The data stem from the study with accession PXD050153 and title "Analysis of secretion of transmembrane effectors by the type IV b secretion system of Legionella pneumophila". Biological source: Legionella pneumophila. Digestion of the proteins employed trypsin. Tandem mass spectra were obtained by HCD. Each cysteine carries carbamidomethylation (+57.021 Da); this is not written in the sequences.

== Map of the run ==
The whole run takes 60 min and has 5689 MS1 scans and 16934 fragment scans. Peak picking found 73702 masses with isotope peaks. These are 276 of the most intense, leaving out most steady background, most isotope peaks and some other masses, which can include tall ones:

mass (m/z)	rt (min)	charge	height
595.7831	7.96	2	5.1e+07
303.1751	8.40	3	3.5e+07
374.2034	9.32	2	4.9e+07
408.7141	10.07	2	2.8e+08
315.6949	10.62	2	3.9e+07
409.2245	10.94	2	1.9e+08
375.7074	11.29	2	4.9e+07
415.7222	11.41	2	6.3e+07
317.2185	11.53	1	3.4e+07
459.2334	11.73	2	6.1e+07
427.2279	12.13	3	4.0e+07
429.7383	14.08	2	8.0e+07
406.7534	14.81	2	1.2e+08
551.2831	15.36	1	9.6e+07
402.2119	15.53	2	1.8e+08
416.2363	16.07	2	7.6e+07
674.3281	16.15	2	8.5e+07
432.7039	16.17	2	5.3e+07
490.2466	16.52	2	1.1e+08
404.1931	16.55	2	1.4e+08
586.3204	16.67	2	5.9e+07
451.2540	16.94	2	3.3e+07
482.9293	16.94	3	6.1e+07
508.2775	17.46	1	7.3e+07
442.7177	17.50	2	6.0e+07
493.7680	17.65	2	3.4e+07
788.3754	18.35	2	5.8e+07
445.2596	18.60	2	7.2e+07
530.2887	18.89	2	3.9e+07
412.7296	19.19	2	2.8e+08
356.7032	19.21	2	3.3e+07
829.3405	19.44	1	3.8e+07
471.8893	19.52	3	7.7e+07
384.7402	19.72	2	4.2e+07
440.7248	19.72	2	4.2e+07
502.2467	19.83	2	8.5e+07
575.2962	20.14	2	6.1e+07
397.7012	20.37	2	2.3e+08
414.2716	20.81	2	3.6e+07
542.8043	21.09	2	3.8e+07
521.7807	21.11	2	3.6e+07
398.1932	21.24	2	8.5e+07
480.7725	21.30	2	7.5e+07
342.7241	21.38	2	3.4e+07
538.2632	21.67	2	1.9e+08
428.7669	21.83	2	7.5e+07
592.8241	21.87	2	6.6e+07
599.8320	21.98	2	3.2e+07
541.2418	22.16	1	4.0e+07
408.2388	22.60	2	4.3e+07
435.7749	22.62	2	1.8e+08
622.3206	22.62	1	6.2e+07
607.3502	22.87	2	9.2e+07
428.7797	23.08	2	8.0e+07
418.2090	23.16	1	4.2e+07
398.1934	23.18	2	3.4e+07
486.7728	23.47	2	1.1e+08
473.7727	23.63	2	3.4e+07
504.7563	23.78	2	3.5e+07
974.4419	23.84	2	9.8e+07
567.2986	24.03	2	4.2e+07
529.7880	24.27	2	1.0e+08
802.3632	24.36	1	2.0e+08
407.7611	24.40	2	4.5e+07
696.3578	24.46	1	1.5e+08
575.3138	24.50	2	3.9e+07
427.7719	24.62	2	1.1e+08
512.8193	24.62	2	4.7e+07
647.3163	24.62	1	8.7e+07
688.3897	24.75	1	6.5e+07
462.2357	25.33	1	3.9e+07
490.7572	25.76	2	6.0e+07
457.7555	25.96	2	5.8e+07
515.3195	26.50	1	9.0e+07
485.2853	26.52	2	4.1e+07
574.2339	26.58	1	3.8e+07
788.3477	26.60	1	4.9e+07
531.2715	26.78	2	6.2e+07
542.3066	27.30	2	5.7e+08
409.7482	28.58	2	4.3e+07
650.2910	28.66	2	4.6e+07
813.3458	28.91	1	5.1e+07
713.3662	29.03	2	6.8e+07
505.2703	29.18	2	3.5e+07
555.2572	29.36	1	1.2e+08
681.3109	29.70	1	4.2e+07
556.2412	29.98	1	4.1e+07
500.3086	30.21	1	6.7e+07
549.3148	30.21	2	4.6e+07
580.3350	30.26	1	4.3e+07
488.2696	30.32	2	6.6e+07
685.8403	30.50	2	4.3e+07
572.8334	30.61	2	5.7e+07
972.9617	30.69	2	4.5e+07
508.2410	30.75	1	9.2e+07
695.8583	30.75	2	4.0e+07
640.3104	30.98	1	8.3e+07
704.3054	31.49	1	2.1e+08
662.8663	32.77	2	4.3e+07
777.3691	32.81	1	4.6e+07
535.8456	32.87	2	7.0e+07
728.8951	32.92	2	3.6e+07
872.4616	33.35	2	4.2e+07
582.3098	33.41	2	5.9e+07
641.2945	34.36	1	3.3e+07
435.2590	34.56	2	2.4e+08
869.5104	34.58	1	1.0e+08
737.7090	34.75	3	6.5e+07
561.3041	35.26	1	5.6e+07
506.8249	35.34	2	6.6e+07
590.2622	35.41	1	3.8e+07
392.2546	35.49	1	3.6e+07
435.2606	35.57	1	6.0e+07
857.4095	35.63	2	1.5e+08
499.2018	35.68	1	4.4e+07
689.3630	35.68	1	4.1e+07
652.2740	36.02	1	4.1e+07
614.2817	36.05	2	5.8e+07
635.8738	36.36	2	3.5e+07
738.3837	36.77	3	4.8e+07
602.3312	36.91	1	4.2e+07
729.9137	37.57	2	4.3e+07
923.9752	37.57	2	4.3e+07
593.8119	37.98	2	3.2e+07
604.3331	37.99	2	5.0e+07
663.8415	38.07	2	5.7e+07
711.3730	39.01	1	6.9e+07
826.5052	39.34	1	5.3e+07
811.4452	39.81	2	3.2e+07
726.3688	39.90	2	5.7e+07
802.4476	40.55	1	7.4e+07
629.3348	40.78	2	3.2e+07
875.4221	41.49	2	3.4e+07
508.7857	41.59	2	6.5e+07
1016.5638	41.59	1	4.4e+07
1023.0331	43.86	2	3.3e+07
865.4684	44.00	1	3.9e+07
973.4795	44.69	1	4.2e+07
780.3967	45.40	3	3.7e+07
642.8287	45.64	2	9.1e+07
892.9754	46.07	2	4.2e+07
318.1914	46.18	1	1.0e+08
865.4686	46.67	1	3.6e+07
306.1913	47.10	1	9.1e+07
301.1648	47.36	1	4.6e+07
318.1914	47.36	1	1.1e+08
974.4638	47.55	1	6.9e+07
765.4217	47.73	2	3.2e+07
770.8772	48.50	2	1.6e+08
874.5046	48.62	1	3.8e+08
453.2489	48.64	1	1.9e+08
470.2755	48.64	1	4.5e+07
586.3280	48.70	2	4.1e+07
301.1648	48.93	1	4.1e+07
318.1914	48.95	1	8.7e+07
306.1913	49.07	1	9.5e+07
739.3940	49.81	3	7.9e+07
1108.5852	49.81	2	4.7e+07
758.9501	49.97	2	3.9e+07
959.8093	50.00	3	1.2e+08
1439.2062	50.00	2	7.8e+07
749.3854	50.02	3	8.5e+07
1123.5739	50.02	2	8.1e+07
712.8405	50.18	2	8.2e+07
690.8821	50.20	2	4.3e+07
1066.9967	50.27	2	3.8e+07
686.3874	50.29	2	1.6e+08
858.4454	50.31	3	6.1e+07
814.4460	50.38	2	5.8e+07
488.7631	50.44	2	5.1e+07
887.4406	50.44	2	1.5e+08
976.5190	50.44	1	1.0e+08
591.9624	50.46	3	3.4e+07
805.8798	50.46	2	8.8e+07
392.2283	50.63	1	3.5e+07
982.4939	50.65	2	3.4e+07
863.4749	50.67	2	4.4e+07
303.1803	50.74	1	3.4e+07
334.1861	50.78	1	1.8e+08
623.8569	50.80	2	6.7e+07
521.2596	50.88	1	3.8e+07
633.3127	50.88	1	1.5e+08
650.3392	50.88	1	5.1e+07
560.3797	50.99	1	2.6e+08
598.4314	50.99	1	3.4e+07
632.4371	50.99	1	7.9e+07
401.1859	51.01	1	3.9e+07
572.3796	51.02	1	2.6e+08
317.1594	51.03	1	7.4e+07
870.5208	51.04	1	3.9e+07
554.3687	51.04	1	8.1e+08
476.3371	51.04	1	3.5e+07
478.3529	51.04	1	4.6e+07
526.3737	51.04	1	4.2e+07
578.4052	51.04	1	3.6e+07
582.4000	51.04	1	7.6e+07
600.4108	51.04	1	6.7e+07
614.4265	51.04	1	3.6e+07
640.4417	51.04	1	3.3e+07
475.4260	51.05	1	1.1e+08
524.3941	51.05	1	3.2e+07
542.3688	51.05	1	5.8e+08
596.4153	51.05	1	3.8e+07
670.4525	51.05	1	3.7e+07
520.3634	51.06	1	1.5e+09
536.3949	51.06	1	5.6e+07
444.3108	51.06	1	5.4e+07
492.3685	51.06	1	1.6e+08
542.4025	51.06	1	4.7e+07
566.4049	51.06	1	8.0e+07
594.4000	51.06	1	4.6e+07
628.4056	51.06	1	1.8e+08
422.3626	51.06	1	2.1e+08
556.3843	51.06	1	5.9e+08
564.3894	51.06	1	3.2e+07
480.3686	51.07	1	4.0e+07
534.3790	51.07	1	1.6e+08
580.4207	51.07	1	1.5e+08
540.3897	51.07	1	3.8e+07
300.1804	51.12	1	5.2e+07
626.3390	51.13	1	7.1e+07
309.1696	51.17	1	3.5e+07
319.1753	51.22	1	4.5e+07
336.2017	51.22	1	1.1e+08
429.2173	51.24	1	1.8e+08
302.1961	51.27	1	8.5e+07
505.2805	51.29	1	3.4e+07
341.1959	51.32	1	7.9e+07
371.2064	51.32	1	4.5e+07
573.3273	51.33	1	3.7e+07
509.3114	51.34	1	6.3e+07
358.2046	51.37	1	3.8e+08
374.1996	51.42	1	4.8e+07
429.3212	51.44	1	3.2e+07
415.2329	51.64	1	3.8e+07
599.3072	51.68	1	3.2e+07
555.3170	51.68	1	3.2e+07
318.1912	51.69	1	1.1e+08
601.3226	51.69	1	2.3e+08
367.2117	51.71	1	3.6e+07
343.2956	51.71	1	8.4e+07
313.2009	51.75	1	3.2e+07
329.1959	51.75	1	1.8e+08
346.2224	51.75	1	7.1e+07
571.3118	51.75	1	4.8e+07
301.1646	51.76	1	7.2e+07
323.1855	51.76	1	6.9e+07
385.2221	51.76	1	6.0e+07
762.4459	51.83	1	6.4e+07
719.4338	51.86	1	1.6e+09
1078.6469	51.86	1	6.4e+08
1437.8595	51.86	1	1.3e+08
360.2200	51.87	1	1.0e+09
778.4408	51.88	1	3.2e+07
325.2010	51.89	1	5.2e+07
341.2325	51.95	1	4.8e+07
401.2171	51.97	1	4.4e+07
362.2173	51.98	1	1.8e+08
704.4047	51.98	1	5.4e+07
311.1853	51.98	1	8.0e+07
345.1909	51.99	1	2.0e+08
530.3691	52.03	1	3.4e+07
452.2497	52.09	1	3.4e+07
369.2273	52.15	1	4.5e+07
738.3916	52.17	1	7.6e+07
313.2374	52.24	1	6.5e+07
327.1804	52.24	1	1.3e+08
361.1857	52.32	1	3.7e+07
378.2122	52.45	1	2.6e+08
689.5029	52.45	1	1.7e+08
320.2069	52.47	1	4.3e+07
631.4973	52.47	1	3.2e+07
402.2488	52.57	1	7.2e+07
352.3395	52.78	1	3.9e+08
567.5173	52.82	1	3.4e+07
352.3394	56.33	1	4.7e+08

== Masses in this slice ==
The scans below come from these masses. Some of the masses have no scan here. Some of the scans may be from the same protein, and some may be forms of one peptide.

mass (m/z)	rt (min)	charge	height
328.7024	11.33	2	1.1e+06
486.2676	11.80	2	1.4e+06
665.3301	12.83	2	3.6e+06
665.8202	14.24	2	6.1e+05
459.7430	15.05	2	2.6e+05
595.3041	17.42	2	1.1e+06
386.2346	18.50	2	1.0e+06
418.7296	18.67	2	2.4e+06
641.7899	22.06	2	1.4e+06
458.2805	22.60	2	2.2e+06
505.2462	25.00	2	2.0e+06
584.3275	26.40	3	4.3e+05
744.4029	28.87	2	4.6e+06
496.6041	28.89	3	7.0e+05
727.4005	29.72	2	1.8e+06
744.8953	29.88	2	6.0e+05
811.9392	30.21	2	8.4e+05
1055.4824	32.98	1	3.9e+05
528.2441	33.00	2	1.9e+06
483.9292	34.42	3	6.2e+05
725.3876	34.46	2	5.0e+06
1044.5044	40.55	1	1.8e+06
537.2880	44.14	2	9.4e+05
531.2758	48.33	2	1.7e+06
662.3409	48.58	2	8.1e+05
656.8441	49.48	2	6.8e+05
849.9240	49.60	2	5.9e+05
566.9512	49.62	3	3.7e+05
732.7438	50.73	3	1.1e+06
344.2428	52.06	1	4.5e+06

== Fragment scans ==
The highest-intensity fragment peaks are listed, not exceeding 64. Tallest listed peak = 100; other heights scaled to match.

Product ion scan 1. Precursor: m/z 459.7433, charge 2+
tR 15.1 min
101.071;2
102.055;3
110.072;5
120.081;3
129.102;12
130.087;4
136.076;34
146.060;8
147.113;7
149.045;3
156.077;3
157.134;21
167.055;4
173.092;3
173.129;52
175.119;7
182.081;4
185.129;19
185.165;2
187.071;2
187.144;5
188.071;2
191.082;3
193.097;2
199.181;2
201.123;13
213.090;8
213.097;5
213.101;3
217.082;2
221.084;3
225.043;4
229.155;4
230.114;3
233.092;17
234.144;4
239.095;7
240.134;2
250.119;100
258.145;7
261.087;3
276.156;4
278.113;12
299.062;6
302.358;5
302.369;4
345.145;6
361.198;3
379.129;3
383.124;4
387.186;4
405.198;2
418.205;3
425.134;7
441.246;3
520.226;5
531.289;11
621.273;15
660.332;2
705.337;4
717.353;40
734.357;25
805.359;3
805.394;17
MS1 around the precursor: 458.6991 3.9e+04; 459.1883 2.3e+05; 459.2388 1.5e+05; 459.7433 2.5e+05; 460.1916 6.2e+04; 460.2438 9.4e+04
Best candidate: IAITDEEK 99%
Fragment matches:
- y6, 734.357
- a2, 157.134
- b2, 185.129
- y7, 805.394
- y5, 621.273
- y1-H2O, 129.102
- y1, 147.113
- y2-H2O, 258.145
- y4, 520.226
- y2, 276.156
- y1-NH3, 130.087
- y3-H2O, 387.186
- immonium E, 102.055
- y3, 405.198

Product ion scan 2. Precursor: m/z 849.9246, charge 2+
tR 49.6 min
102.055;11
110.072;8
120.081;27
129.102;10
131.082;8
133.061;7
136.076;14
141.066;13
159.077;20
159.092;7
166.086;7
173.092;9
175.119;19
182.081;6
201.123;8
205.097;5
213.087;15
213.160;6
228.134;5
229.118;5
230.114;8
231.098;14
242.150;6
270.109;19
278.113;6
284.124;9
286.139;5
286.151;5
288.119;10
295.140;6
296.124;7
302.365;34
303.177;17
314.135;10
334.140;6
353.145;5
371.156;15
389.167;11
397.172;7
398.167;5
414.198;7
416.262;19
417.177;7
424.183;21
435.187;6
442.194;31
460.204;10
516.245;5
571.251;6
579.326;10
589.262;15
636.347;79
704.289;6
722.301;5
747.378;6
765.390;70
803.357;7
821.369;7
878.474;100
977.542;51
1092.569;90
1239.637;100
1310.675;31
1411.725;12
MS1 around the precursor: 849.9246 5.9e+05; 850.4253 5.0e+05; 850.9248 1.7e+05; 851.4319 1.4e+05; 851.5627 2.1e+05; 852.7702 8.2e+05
Best candidate: GTETAFDVIEGYIQR 99%
Fragment matches:
- y7, 878.474
- y10, 1239.637
- y9, 1092.569
- y5, 636.347
- y6, 765.390
- y8, 977.542
- b5-H2O, 442.194
- y11, 1310.675
- immonium F, 120.081
- b2, 159.077
- y3, 416.262
- b3-H2O, 270.109
- y1, 175.119
- y2, 303.177
- internal TE-H2O, 213.087
- b4-H2O, 371.156
- b6-H2O, 589.262
- immonium Y, 136.076
- internal TE, 231.098
- b2-H2O, 141.066
- y12, 1411.725
- immonium E, 102.055
- b4, 389.167
- b5, 460.204
- b3, 288.119
- y4, 579.326
- internal TA, 173.092
- a2, 131.082
- b8, 821.369
- b8-H2O, 803.357
- internal AFD, 334.140
- internal VI, 213.160
- b7-H2O, 704.289
- internal TAFD, 435.187
- internal IQ, 242.150
- y6-H2O, 747.378
- y2-NH3, 286.151
- b7, 722.301

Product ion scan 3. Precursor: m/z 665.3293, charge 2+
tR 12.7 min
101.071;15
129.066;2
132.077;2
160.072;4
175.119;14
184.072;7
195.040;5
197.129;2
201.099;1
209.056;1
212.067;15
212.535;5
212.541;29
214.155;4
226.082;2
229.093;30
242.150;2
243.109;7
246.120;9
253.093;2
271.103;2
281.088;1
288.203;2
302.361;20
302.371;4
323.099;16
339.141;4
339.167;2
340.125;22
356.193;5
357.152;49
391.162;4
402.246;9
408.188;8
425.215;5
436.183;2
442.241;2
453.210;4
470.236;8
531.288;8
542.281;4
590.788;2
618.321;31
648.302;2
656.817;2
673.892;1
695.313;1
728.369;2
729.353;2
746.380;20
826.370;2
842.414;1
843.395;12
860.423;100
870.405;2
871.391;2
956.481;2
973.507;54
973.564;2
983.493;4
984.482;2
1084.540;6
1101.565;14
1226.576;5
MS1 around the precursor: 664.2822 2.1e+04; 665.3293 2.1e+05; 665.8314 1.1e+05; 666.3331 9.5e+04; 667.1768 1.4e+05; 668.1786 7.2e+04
Best candidate: NNQINQSENLR 99%
Fragment matches:
- y7, 860.423
- y8, 973.507
- b3, 357.152
- y5, 618.321
- b2, 229.093
- b3-NH3, 340.125
- y6, 746.380
- b2-NH3, 212.067
- immonium Q, 101.071
- y1, 175.119
- y9, 1101.565
- y7-NH3, 843.395
- y3, 402.246
- b4, 470.236
- y4, 531.288
- internal NQ, 243.109
- y9-NH3, 1084.540
- internal NQI, 356.193
- internal QI-CO, 214.155
- b4-NH3, 453.210
- y9-H2O(2+), 542.281
- b3-H2O, 339.141
- y8-NH3, 956.481
- internal QI, 242.150
- y6-NH3, 729.353
- y6-H2O, 728.369
- y2, 288.203
- a4, 442.241
- parent-NH3(2+), 656.817
- b6-NH3, 695.313
- y7-H2O, 842.414
- a2, 201.099

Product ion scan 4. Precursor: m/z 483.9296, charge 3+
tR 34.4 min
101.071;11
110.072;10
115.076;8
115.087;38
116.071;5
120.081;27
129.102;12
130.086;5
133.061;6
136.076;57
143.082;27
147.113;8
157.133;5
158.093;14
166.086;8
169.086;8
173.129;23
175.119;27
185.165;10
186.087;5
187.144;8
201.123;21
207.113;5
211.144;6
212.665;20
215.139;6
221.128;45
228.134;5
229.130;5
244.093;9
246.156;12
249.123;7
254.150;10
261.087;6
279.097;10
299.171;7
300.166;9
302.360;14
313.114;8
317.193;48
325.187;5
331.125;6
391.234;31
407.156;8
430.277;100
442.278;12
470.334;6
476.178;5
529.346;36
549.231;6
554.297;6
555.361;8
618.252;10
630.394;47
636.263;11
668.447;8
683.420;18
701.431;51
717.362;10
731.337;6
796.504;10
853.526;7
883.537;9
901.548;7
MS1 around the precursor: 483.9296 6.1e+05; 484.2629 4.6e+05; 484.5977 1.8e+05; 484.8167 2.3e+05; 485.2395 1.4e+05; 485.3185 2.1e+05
Best candidate: AAYDQSIATVIAAR 99%
Fragment matches:
- y4, 430.277
- immonium Y, 136.076
- y7, 701.431
- y3, 317.193
- y6, 630.394
- a2, 115.087
- y5, 529.346
- b2, 143.082
- y1, 175.119
- internal SI-CO, 173.129
- internal SI, 201.123
- y7-H2O, 683.420
- y1-NH3, 158.093
- y2, 246.156
- b6, 636.263
- immonium Q, 101.071
- y8-H2O, 796.504
- b6-H2O, 618.252
- internal YD, 279.097
- y9-H2O, 883.537
- internal DQ, 244.093
- y3-NH3, 300.166
- internal DQS-H2O, 313.114
- internal YDQ, 407.156
- y9, 901.548
- internal DQS, 331.125
- b5, 549.231
- b7-H2O, 731.337
- y2-NH3, 229.130

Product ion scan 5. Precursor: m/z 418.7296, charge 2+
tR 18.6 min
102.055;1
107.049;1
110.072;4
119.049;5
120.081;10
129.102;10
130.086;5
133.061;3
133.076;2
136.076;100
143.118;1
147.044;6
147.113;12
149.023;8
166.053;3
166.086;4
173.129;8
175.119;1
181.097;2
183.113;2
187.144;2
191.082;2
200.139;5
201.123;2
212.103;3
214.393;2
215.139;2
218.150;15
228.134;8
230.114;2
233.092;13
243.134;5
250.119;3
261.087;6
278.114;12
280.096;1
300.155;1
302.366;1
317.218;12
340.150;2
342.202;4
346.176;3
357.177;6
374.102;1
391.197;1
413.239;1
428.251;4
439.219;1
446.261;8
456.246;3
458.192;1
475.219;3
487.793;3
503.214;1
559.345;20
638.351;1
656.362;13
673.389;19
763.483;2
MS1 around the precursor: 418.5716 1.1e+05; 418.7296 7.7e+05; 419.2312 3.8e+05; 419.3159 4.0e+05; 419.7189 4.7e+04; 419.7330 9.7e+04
Best candidate: YNLEVAK 99%
Fragment matches:
- immonium Y, 136.076
- y5, 559.345
- y6, 673.389
- y2, 218.150
- y6-NH3, 656.362
- y3, 317.218
- y1, 147.113
- b2, 278.114
- y1-H2O, 129.102
- y4, 446.261
- internal NL, 228.134
- b2-NH3, 261.087
- internal NLE, 357.177
- y1-NH3, 130.086
- internal LE, 243.134
- y2-H2O, 200.139
- y4-H2O, 428.251
- internal LEV, 342.202
- a2, 250.119
- internal NLEV, 456.246
- y2-NH3, 201.123
- internal LE-CO, 215.139
- immonium E, 102.055
- b4-NH3, 503.214
- internal LEVA, 413.239
- b3, 391.197
- internal EVA, 300.155

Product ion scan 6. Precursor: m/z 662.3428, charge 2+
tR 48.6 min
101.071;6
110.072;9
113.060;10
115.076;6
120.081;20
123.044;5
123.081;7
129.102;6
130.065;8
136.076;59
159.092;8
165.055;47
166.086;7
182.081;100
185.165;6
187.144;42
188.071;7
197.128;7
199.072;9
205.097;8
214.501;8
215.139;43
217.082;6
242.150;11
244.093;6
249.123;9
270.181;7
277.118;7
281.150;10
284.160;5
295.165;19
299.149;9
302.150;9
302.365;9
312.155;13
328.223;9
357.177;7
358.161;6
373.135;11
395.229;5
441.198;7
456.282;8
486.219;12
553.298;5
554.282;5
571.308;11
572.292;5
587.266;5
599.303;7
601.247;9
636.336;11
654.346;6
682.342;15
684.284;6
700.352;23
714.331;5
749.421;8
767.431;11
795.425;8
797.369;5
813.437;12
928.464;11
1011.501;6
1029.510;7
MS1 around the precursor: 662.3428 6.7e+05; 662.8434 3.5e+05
Best candidate: TLIQDEIDTLY 90%
Fragment matches:
- y1, 182.081
- immonium Y, 136.076
- b2, 215.139
- a2, 187.144
- b6, 700.352
- y2, 295.165
- b6-H2O, 682.342
- internal IQDE, 486.219
- b7, 813.437
- b5, 571.308
- internal QDE, 373.135
- internal IQ, 242.150
- b8, 928.464
- internal DT-H2O, 199.072
- b3, 328.223
- b7-H2O, 795.425
- b4, 456.282
- internal IQD, 357.177
- b9, 1029.510
- b2-H2O, 197.128
- internal DT, 217.082
- internal QD, 244.093
- b9-H2O, 1011.501
- immonium Q, 101.071
- internal DEI, 358.161
- b5-H2O, 553.298
- b5-NH3, 554.282

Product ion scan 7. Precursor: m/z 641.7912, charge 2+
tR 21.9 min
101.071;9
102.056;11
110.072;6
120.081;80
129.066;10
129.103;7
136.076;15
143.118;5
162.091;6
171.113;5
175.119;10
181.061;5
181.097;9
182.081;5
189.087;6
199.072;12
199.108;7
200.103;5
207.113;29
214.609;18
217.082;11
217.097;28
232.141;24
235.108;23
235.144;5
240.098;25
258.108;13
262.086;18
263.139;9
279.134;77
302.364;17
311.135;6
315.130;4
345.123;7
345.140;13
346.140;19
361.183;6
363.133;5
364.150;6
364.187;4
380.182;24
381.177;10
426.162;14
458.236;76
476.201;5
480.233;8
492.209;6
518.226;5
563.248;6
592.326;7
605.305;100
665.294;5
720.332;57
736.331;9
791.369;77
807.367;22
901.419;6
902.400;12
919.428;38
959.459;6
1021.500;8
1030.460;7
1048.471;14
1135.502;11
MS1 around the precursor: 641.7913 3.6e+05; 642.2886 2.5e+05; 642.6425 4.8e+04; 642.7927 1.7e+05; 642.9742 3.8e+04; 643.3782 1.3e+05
Best candidate: FSEQADFPEGR 99%
Fragment matches:
- y5, 605.305
- immonium F, 120.081
- y7, 791.369
- y4, 458.236
- y6, 720.332
- y8, 919.428
- a2, 207.113
- b2-H2O, 217.097
- internal EQ-H2O, 240.098
- y2, 232.141
- b2, 235.108
- b3-H2O, 346.140
- y9, 1048.471
- internal SEQ, 345.140
- internal EQ, 258.108
- y8-NH3, 902.400
- internal SE-H2O, 199.072
- immonium E, 102.056
- internal SE, 217.082
- y10, 1135.502
- y1, 175.119
- immonium Q, 101.071
- y9-H2O, 1030.460
- y3, 361.183
- internal SE-CO, 189.087
- b4, 492.209
- b5, 563.248
- y8-H2O, 901.419
- b3, 364.150
- internal QA, 200.103
- internal QAD, 315.130

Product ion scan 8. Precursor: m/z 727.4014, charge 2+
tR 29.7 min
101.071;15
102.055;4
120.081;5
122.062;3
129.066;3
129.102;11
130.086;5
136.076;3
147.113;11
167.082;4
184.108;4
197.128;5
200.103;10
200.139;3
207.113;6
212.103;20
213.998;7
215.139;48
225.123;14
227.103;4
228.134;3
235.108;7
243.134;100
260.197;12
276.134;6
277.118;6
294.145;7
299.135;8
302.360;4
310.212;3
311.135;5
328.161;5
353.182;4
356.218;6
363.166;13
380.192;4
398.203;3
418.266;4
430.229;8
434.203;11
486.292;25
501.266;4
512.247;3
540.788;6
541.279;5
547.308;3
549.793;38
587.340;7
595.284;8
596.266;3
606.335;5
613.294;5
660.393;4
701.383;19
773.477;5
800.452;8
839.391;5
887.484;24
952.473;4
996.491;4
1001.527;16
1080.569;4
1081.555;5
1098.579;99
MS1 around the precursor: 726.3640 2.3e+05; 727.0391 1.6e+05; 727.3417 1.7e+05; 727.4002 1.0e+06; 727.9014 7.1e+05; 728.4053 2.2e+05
Best candidate: ELIPNSVNTPEIK 99%
Fragment matches:
- b2, 243.134
- y10, 1098.579
- a2, 215.139
- y10(2+), 549.793
- y4, 486.292
- y8, 887.484
- internal PN, 212.103
- y6, 701.383
- y9, 1001.527
- b2-H2O, 225.123
- y2, 260.197
- y1, 147.113
- y1-H2O, 129.102
- internal PNS, 299.135
- y7, 800.452
- y5, 587.340
- y10-H2O(2+), 540.788
- b3, 356.218
- y11(2+), 606.335
- y10-NH3, 1081.555
- internal PNSVNT, 613.294
- y10-NH3(2+), 541.279
- y1-NH3, 130.086
- y10-H2O, 1080.569
- a1, 102.055
- internal PE, 227.103
- internal PN-CO, 184.108
- y9(2+), 501.266
- internal PNSV, 398.203
- internal PNSVN, 512.247

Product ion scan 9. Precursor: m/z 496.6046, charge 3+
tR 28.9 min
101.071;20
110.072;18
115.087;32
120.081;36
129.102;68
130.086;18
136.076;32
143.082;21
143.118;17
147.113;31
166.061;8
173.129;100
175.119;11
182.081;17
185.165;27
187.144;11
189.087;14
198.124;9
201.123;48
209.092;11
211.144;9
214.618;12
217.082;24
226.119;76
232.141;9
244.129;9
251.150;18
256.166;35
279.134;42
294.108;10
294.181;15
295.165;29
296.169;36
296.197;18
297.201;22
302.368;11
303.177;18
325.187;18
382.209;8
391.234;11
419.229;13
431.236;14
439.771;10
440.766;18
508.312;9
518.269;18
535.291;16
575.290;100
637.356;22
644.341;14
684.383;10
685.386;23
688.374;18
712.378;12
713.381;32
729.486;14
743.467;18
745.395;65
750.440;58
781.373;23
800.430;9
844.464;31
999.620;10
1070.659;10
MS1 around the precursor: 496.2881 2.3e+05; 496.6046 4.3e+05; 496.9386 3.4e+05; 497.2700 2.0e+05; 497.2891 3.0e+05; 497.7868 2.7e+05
Best candidate: AALYPQVGLGSQAGR 99%
Fragment matches:
- y6, 575.290
- y8, 745.395
- b3, 256.166
- immonium Y, 136.076
- a2, 115.087
- y9, 844.464
- b2, 143.082
- immonium Q, 101.071
- y3, 303.177
- y5, 518.269
- y7, 688.374
- internal PQV, 325.187
- y11(2+), 535.291
- y4, 431.236
- b6, 644.341
- b4, 419.229
- a4, 391.234
- y1, 175.119
- b8, 800.430
- y2, 232.141
- internal PQVG, 382.209

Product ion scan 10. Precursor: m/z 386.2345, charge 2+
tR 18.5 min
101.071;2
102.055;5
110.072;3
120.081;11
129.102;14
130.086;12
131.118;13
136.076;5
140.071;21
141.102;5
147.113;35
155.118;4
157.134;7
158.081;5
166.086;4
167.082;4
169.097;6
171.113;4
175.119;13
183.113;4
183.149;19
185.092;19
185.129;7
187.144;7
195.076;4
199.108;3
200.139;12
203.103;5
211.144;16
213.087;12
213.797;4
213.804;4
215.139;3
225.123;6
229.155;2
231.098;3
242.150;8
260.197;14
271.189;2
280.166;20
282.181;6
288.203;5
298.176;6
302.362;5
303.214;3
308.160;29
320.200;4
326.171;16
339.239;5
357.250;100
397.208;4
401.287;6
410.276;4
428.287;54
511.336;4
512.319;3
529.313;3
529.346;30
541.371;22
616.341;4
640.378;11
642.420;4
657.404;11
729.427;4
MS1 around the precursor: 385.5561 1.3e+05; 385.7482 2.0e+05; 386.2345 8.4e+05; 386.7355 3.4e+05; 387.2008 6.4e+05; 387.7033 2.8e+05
Best candidate: ETLAPLK 99%
Fragment matches:
- y3, 357.250
- y4, 428.287
- y1, 147.113
- y5, 541.371
- internal PL-CO, 183.149
- b3-H2O, 326.171
- internal PL, 211.144
- y2, 260.197
- y1-H2O, 129.102
- y1-NH3, 130.086
- b2-H2O, 213.087
- internal LA-CO, 157.134
- internal TL-CO, 187.144
- internal LA, 185.129
- internal AP, 169.097
- internal LAP, 282.181
- a1, 102.055
- y3-H2O, 339.239
- a2, 203.103
- internal AP-CO, 141.102
- b4-H2O, 397.208
- y4-H2O, 410.276
- y6, 642.420
- b2, 231.098
- internal TL, 215.139
- y5(2+), 271.189

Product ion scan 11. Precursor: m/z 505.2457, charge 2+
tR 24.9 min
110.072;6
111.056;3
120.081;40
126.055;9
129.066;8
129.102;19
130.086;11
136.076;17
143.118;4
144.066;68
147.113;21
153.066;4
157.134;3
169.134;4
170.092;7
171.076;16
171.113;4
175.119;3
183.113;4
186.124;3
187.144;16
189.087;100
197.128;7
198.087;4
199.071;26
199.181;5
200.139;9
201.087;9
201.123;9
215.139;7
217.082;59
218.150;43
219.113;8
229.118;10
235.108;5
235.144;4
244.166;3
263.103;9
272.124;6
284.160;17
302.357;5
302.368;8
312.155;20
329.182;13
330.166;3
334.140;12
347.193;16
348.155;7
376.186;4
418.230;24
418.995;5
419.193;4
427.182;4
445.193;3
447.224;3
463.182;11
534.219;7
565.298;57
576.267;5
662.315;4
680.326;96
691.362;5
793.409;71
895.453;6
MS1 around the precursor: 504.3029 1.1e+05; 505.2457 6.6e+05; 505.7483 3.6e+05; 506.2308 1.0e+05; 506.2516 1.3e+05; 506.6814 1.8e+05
Best candidate: DTLDFAEAK 99%
Fragment matches:
- a2, 189.087
- y6, 680.326
- y7, 793.409
- b2, 217.082
- y5, 565.298
- y2, 218.150
- immonium F, 120.081
- b2-H2O, 199.071
- y4, 418.230
- y1, 147.113
- b3-H2O, 312.155
- y1-H2O, 129.102
- internal TL-CO, 187.144
- y3, 347.193
- y3-H2O, 329.182
- internal DFA, 334.140
- internal DFAE, 463.182
- y1-NH3, 130.086
- internal LD, 229.118
- internal DF, 263.103
- internal AE, 201.087
- y2-H2O, 200.139
- y2-NH3, 201.123
- internal FA, 219.113
- internal TL, 215.139
- internal FAE, 348.155
- internal TL-H2O, 197.128
- internal AEA, 272.124
- internal DF-CO, 235.108
- internal LDF, 376.186
- b4-H2O, 427.182
- internal FAEA, 419.193
- y6-H2O, 662.315
- internal LDFA, 447.224
- b4, 445.193
- b3, 330.166

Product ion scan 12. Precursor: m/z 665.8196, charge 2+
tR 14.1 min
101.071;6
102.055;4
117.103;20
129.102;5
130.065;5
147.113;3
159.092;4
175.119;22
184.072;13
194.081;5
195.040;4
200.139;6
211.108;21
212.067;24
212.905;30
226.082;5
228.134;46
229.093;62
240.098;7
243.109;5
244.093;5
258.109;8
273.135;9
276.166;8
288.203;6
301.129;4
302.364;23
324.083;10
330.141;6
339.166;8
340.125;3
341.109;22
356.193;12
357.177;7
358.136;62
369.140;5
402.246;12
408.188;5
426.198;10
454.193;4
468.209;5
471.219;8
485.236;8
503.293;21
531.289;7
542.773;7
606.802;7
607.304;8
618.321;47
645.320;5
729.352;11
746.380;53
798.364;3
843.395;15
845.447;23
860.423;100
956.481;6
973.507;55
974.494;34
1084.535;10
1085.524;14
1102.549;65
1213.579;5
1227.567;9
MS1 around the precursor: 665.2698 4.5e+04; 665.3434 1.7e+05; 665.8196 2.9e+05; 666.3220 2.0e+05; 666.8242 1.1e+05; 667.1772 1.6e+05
Against scan 3, this peptide measures about 0.98 Da heavier. Shared peaks include that scan's y1, y2, y3, y4, y5, y6, y7 and y8. Moved by the same mass: that scan's b3 to 358.136, b4 to 471.219, y9 to 1102.549.
Best candidate: NNQ(deam)INQSENLR 99%
Fragment matches:
- y7, 860.423
- y9, 1102.549
- b3, 358.136
- b2, 229.093
- y8, 973.507
- y6, 746.380
- y5, 618.321
- internal IN, 228.134
- b2-NH3, 212.067
- y1, 175.119
- b3-NH3, 341.109
- y7-NH3, 843.395
- y9-NH3, 1085.524
- y3, 402.246
- internal INQ, 356.193
- y6-NH3, 729.352
- y9-H2O, 1084.535
- b4, 471.219
- internal Q(deam)INQ, 485.236
- y4, 531.289
- internal NQ(deam)I, 357.177
- y9-H2O(2+), 542.773
- immonium Q, 101.071
- y8-NH3, 956.481
- y2, 288.203
- a3, 330.141
- internal IN-CO, 200.139
- internal NQ, 243.109
- internal NQ(deam), 244.093
- immonium E, 102.055
- b4-NH3, 454.193
- b3-H2O, 340.125

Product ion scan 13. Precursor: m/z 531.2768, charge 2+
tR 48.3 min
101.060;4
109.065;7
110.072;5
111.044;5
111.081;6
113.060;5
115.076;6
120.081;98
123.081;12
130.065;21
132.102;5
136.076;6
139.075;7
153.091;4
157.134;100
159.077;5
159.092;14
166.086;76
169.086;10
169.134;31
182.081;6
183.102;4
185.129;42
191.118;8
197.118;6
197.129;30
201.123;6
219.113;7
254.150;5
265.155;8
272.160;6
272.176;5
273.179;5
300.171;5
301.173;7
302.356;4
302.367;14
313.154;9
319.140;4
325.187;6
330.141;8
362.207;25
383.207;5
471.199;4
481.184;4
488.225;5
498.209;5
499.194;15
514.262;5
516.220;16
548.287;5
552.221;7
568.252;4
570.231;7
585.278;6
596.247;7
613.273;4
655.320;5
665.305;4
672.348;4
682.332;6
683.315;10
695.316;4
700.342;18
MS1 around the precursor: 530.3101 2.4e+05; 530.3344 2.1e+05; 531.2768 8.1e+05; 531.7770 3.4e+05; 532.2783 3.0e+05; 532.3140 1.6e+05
Best candidate: AISAGNWPVF 99%
Fragment matches:
- a2, 157.134
- immonium F, 120.081
- y1, 166.086
- b2, 185.129
- internal PV-CO, 169.134
- internal PV, 197.129
- y3, 362.207
- b7, 700.342
- immonium W, 159.092
- b7-NH3, 683.315
- y2, 265.155
- internal SAGN, 330.141
- internal IS, 201.123
- b4-H2O, 325.187
- b7-H2O, 682.332
- b3, 272.160
- y4, 548.287
- internal SA, 159.077
- b3-H2O, 254.150
- b6, 514.262
- internal WPV, 383.207
- a7, 672.348

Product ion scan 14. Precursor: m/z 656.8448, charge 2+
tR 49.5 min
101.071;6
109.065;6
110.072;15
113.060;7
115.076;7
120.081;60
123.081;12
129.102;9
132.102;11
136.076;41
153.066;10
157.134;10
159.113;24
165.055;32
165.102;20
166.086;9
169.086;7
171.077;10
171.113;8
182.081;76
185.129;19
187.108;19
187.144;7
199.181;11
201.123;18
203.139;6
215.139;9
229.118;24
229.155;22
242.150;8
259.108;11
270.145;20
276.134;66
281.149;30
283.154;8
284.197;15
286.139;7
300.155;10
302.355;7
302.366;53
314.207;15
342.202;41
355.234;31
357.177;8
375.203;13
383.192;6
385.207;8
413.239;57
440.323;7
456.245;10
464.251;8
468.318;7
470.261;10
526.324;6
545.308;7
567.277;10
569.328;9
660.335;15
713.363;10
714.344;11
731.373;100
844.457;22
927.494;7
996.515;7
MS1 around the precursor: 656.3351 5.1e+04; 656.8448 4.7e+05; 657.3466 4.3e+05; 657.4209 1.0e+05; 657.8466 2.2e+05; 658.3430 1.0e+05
Best candidate: FQVGLDAITSVY 99%
Fragment matches:
- b7, 731.373
- y1, 182.081
- b2, 276.134
- immonium F, 120.081
- internal LDAI, 413.239
- immonium Y, 136.076
- y2, 281.149
- b8, 844.457
- b6, 660.335
- b3, 375.203
- b7-NH3, 714.344
- b2-NH3, 259.108
- internal LDA, 300.155
- b7-H2O, 713.363
- internal GLDA, 357.177
- internal VGLD, 385.207
- b9-H2O, 927.494
- internal GLD, 286.139
- b5, 545.308
- immonium Q, 101.071

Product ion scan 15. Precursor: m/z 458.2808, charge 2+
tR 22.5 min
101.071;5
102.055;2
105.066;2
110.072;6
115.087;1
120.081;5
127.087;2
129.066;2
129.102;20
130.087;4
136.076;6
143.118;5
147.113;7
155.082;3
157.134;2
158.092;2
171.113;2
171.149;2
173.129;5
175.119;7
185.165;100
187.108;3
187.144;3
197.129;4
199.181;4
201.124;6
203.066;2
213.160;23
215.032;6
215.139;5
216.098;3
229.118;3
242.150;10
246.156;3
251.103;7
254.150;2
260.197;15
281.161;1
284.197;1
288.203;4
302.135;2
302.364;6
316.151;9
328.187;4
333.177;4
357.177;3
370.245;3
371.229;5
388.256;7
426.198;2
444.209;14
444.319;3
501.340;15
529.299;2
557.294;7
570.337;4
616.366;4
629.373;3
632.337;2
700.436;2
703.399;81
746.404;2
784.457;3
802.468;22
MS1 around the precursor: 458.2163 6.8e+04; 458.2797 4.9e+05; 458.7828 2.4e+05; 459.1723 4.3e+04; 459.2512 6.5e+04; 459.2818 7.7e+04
Best candidate: IVSDIQLK 99%
Fragment matches:
- a2, 185.165
- y6, 703.399
- b2, 213.160
- y7, 802.468
- y1-H2O, 129.102
- y4, 501.340
- y2, 260.197
- internal SDIQ, 444.209
- internal IQ, 242.150
- internal SDI, 316.151
- y1, 147.113
- y3, 388.256
- internal DI-CO, 201.124
- y3-NH3, 371.229
- immonium Q, 101.071
- y1-NH3, 130.087
- y5, 616.366
- y3-H2O, 370.245
- internal DI, 229.118
- y7-H2O, 784.457
- internal DIQ, 357.177
- internal VS, 187.108
- internal VSD, 302.135
- internal SD, 203.066

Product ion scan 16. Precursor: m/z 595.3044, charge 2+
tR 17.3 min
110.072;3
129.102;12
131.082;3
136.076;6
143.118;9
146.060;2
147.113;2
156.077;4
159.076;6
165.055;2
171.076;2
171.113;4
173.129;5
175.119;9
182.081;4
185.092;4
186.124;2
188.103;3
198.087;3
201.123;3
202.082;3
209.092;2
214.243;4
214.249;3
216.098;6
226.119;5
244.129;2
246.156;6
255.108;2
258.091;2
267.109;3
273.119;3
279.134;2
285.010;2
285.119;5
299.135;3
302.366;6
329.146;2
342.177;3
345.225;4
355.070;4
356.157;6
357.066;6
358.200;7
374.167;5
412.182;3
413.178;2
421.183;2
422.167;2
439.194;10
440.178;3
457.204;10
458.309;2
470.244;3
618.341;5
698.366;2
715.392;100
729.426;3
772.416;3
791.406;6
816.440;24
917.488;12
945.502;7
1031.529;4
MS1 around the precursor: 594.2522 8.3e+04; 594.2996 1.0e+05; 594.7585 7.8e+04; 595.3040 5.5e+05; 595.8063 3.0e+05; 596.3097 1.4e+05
Best candidate: ASNTTPCLVAR 99%
Fragment matches:
- y6, 715.392
- y7, 816.440
- y8, 917.488
- b5-H2O, 457.204
- internal VA-CO, 143.118
- y1, 175.119
- y6(2+), 358.200
- internal NT, 216.098
- b2, 159.076
- b4-H2O, 356.157
- y2, 246.156
- b4, 374.167
- y5, 618.341
- y9, 1031.529
- y3, 345.225
- internal VA, 171.113
- internal SN, 202.082
- b3, 273.119
- a2, 131.082
- internal PCLV, 470.244
- internal NT-H2O, 198.087
- internal NT-CO, 188.103
- y6-NH3, 698.366
- y4, 458.309
- b3-H2O, 255.108
- internal PC, 258.091

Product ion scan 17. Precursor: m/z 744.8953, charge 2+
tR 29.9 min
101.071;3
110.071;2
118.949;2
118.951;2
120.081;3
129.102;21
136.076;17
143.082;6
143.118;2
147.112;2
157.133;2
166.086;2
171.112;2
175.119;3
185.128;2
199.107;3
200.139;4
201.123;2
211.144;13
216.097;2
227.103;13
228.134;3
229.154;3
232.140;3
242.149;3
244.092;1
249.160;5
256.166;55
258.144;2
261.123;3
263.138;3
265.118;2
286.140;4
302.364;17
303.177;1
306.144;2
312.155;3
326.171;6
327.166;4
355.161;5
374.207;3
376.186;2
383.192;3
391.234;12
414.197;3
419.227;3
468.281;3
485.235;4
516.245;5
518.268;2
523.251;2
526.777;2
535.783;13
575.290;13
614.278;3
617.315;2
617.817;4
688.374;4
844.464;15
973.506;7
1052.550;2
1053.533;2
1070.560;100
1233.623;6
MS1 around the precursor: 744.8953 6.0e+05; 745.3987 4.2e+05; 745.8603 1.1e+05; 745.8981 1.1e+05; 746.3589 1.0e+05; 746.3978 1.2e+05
Compared with scan 9, the neutral mass is about 0.98 Da heavier. Recurring here: that scan's b4, y1, y2, y3, y5, y6, y7 and y9. Shifted by that mass, divided by the ion's charge: scan 9's y11(2+) to 535.783.
Best candidate: AALYPQ(deam)VGLGSQAGR 99%
Fragment matches:
- y11, 1070.560
- b3, 256.166
- immonium Y, 136.076
- y9, 844.464
- y6, 575.290
- y11(2+), 535.783
- internal PQ(deam), 227.103
- a4, 391.234
- y10, 973.506
- internal PQ(deam)V, 326.171
- b2, 143.082
- y12, 1233.623
- internal Q(deam)VG, 286.140
- y7, 688.374
- internal LYP, 374.207
- y1, 175.119
- internal YP, 261.123
- b4, 419.227
- internal PQ(deam)VG, 383.192
- internal PQ(deam)-CO, 199.107
- y2, 232.140
- internal GLG, 228.134
- immonium Q, 101.071
- y5, 518.268
- internal GL, 171.112
- internal AL, 185.128
- internal LGS, 258.144
- y12(2+), 617.315
- internal GL-CO, 143.118
- y11-H2O(2+), 526.777
- internal SQ, 216.097
- internal AL-CO, 157.133
- y11-NH3, 1053.533
- y11-H2O, 1052.550
- y3, 303.177

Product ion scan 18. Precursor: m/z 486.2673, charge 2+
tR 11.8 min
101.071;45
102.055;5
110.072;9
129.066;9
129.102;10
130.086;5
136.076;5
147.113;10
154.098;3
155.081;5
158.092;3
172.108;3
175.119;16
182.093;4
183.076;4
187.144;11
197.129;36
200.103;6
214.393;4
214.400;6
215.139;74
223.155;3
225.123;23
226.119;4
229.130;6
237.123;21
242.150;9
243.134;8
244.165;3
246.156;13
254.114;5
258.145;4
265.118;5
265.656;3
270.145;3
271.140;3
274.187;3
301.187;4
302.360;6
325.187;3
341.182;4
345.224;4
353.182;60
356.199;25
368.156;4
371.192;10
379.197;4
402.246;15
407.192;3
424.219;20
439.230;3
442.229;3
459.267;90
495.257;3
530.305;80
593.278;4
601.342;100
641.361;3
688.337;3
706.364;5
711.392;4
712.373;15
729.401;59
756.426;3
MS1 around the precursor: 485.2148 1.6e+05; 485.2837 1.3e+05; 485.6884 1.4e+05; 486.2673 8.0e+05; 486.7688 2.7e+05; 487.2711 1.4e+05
Best candidate: EIQAAGGVAR 99%
Fragment matches:
- y7, 601.342
- y5, 459.267
- y6, 530.305
- a2, 215.139
- b3-H2O, 353.182
- y8, 729.401
- immonium Q, 101.071
- b2-H2O, 225.123
- b4-H2O, 424.219
- y1, 175.119
- y4, 402.246
- y8-NH3, 712.373
- y2, 246.156
- b3, 371.192
- internal AG, 129.066
- internal IQ, 242.150
- b2, 243.134
- internal QA, 200.103
- y2-NH3, 229.130
- a1, 102.055
- y3, 345.224
- b4, 442.229
- internal QA-CO, 172.108
- internal QAA, 271.140
- y1-NH3, 158.092
- b5-H2O, 495.257
- y6(2+), 265.656

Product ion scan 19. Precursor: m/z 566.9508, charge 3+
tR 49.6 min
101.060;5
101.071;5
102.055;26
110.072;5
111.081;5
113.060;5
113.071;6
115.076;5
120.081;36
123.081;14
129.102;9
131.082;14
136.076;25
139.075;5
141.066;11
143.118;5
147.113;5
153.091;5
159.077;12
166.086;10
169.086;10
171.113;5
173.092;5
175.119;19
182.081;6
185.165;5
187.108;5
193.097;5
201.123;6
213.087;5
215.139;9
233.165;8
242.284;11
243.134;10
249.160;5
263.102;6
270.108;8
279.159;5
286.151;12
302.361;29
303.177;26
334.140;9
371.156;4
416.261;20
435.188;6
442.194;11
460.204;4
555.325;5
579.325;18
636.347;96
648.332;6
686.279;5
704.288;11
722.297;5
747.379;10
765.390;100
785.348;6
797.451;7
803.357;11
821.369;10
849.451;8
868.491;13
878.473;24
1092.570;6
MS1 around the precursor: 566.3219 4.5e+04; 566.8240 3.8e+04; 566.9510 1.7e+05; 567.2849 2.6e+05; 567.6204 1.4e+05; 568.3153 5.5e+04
Same neutral mass as scan 2, in a different charge state and at about the same time. The peaks in common include scan 2's y1, y2, y3, y4, y5, y6, y7 and y9.
Best candidate: GTETAFDVIEGYIQR 99%
Fragment matches:
- y6, 765.390
- y5, 636.347
- immonium F, 120.081
- immonium E, 102.055
- y2, 303.177
- immonium Y, 136.076
- y7, 878.473
- y3, 416.261
- y1, 175.119
- y4, 579.325
- a2, 131.082
- b2, 159.077
- y2-NH3, 286.151
- b2-H2O, 141.066
- b8-H2O, 803.357
- b7-H2O, 704.288
- b5-H2O, 442.194
- b8, 821.369
- y6-H2O, 747.379
- internal IE, 243.134
- internal AFD, 334.140
- internal IE-CO, 215.139
- b3-H2O, 270.108
- y9, 1092.570
- internal TAFD, 435.188
- internal FD, 263.102
- internal TA, 173.092
- b7, 722.297
- immonium Q, 101.071
- b5, 460.204
- b4-H2O, 371.156

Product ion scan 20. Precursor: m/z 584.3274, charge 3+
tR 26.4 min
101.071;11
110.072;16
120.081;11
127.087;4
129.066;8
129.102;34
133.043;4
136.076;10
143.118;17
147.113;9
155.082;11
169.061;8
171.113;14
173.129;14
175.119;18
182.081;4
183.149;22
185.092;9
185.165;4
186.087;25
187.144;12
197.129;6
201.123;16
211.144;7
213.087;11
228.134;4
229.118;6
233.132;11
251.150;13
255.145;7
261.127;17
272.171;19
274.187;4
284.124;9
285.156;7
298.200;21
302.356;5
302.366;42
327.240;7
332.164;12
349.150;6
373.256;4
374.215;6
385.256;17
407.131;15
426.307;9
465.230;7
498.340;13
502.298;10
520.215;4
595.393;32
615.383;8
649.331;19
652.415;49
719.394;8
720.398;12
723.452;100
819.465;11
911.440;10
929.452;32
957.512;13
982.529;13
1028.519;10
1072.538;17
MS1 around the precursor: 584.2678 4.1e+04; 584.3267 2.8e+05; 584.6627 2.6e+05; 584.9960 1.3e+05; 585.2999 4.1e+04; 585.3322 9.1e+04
Best candidate: KVVVDCGNGVAGPIIPR 99%
Fragment matches:
- y7, 723.452
- y6, 652.415
- y5, 595.393
- b9, 929.452
- y5(2+), 298.200
- y2, 272.171
- y1, 175.119
- y3, 385.256
- y4, 498.340
- b10, 1028.519
- b9-H2O, 911.440
- b4, 426.307
- b9(2+), 465.230
- y2-NH3, 255.145
- b2-NH3, 211.144
- internal GVAG, 285.156
- b3, 327.240
- internal GVA, 228.134
- immonium C(cam), 133.043

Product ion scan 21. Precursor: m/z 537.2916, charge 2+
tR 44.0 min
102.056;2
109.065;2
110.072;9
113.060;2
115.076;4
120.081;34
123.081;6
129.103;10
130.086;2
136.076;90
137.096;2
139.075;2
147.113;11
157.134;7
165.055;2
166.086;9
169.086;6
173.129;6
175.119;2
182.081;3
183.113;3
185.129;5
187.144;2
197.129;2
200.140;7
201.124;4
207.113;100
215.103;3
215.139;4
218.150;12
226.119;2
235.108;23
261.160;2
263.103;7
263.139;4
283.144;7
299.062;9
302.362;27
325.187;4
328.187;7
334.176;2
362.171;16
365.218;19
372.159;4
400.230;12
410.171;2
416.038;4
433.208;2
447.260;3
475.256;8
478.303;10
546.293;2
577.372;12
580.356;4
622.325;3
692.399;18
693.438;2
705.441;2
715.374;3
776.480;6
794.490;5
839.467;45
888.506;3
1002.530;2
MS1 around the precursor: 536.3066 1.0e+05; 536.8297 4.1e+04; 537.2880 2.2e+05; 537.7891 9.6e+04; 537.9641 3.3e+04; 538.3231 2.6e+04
Best candidate: AYFDVLFAK 90%
Fragment matches:
- a2, 207.113
- immonium Y, 136.076
- y7, 839.467
- immonium F, 120.081
- b2, 235.108
- y3, 365.218
- y6, 692.399
- internal FDV, 362.171
- y5, 577.372
- y2, 218.150
- y1, 147.113
- y4, 478.303
- y1-H2O, 129.103
- internal FDVL, 475.256
- internal DVL, 328.187
- y2-H2O, 200.140
- internal FD, 263.103
- y2-NH3, 201.124
- internal DV, 215.103
- internal LF, 261.160
- y1-NH3, 130.086
- y8, 1002.530

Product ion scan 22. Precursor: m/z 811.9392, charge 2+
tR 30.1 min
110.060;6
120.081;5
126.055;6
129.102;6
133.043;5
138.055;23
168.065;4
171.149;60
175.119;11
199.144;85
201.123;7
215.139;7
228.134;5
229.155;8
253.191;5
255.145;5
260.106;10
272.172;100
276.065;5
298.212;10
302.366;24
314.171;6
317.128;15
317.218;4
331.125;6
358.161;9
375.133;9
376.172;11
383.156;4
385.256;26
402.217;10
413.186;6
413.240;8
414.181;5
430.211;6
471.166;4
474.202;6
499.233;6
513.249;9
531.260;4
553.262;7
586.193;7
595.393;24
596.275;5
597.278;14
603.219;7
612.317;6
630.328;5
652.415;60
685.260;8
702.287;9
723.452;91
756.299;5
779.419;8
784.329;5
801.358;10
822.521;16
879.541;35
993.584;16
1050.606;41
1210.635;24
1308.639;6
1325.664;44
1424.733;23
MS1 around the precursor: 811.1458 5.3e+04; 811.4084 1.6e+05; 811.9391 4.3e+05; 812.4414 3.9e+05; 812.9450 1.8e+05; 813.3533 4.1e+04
Compared with scan 20, this peptide measures about 128.10 Da lighter. Shared peaks include that scan's y1, y2, y3, y5, y6 and y7. Moved by the same mass: scan 20's b3 to 199.144 (b2 here), b4 to 298.212 (b3 here), b9 to 801.358 (b8 here).
Best candidate: VVVDCGNGVAGPIIPR 99%
Fragment matches:
- y2, 272.172
- y7, 723.452
- b2, 199.144
- a2, 171.149
- y6, 652.415
- y13, 1325.664
- y11, 1050.606
- y9, 879.541
- y3, 385.256
- y5, 595.393
- y12, 1210.635
- y14, 1424.733
- y8, 822.521
- y10, 993.584
- y1, 175.119
- b3, 298.212
- b8, 801.358
- internal VDC, 375.133
- b4, 413.240
- y13-NH3, 1308.639
- internal VVD, 314.171
- internal VVDC, 474.202
- internal DC, 276.065
- internal GVA, 228.134
- immonium C(cam), 133.043
- b8-NH3, 784.329
- y2-NH3, 255.145

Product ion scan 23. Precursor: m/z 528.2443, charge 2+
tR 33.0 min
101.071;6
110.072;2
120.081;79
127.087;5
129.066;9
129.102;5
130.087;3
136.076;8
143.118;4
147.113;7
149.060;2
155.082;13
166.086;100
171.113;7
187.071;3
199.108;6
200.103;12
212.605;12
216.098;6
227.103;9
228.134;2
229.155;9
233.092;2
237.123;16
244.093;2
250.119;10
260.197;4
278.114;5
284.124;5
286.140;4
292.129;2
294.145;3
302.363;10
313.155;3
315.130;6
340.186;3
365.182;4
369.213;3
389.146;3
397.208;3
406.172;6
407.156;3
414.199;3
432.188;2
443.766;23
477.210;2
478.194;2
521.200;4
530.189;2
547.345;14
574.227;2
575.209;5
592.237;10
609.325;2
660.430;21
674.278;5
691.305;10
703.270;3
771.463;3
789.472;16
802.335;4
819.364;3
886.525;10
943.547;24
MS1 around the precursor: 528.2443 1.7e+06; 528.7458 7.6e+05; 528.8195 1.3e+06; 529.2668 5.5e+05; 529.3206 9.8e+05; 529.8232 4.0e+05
Best candidate: NYQDAVAGAF 99%
Fragment matches:
- y1, 166.086
- immonium F, 120.081
- y2, 237.123
- internal AGA, 200.103
- b5, 592.237
- a2, 250.119
- b6, 691.305
- internal AG, 129.066
- immonium Y, 136.076
- internal AV, 171.113
- internal QD-CO, 216.098
- b3, 406.172
- immonium Q, 101.071
- internal QDA, 315.130
- b5-NH3, 575.209
- b6-NH3, 674.278
- b2, 278.114
- b8-NH3, 802.335
- b4, 521.200
- y4, 365.182
- internal DAV, 286.140
- internal AV-CO, 143.118
- internal QDAV, 414.199
- y3, 294.145
- b8, 819.364
- internal YQD, 407.156
- internal DA, 187.071
- b3-NH3, 389.146
- internal YQ, 292.129
- internal QD, 244.093
- internal VAG, 228.134
- internal YQDA, 478.194
- b5-H2O, 574.227

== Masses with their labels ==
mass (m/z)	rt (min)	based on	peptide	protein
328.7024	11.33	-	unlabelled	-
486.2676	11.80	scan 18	EIQAAGGVAR	phosphomannomutase (A0A4Q5N765)
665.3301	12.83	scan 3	NNQINQSENLR	Outer membrane protein TolC (Q5ZXN2)
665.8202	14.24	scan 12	NNQ(deam)INQSENLR	Outer membrane protein TolC (Q5ZXN2)
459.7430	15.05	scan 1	IAITDEEK	phosphomannomutase (A0A4Q5N765)
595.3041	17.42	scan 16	ASNTTPCLVAR	phosphomannomutase (A0A4Q5N765)
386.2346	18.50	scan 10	ETLAPLK	Outer membrane protein TolC (Q5ZXN2)
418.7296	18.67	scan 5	YNLEVAK	Outer membrane protein TolC (Q5ZXN2)
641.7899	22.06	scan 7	FSEQADFPEGR	phosphomannomutase (A0A4Q5N765)
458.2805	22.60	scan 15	IVSDIQLK	phosphomannomutase (A0A4Q5N765)
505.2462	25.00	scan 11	DTLDFAEAK	Outer membrane protein TolC (Q5ZXN2)
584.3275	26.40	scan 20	KVVVDCGNGVAGPIIPR	phosphomannomutase (A0A4Q5N765)
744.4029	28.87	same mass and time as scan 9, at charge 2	AALYPQVGLGSQAGR	Outer membrane protein TolC (Q5ZXN2)
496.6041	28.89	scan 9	AALYPQVGLGSQAGR	Outer membrane protein TolC (Q5ZXN2)
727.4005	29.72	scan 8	ELIPNSVNTPEIK	phosphomannomutase (A0A4Q5N765)
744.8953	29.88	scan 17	AALYPQ(deam)VGLGSQAGR	Outer membrane protein TolC (Q5ZXN2)
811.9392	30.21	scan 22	VVVDCGNGVAGPIIPR	phosphomannomutase (A0A4Q5N765)
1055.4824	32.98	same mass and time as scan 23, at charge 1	NYQDAVAGAF	Outer membrane protein TolC (Q5ZXN2)
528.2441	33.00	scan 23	NYQDAVAGAF	Outer membrane protein TolC (Q5ZXN2)
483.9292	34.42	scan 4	AAYDQSIATVIAAR	Outer membrane protein TolC (Q5ZXN2)
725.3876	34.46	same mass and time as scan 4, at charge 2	AAYDQSIATVIAAR	Outer membrane protein TolC (Q5ZXN2)
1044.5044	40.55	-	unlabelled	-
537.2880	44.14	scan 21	AYFDVLFAK	Outer membrane protein TolC (Q5ZXN2)
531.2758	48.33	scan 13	AISAGNWPVF	Outer membrane protein TolC (Q5ZXN2)
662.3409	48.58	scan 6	TLIQDEIDTLY	phosphomannomutase (A0A4Q5N765)
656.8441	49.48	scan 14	FQVGLDAITSVY	Outer membrane protein TolC (Q5ZXN2)
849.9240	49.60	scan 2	GTETAFDVIEGYIQR	phosphomannomutase (A0A4Q5N765)
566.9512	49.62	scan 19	GTETAFDVIEGYIQR	phosphomannomutase (A0A4Q5N765)
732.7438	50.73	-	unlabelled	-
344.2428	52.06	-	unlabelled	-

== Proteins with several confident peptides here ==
- Scans 1, 2, 6, 7, 8, 15, 16, 18, 19, 20 and 22: 10 peptides of phosphomannomutase (JBK99_03240, A0A4Q5N765). These scans cover residues 124-134, 147-169, 173-189, 292-301, 364-384, 391-401 and 421-431 of its 462 residues.
- Scans 3, 4, 5, 9, 10, 11, 12, 13, 14, 17, 21 and 23: 10 peptides of Outer membrane protein TolC (lpg0699, Q5ZXN2). These scans cover residues 56-80, 136-153, 168-179, 183-207, 215-221, 254-260 and 265-274 of its 455 residues.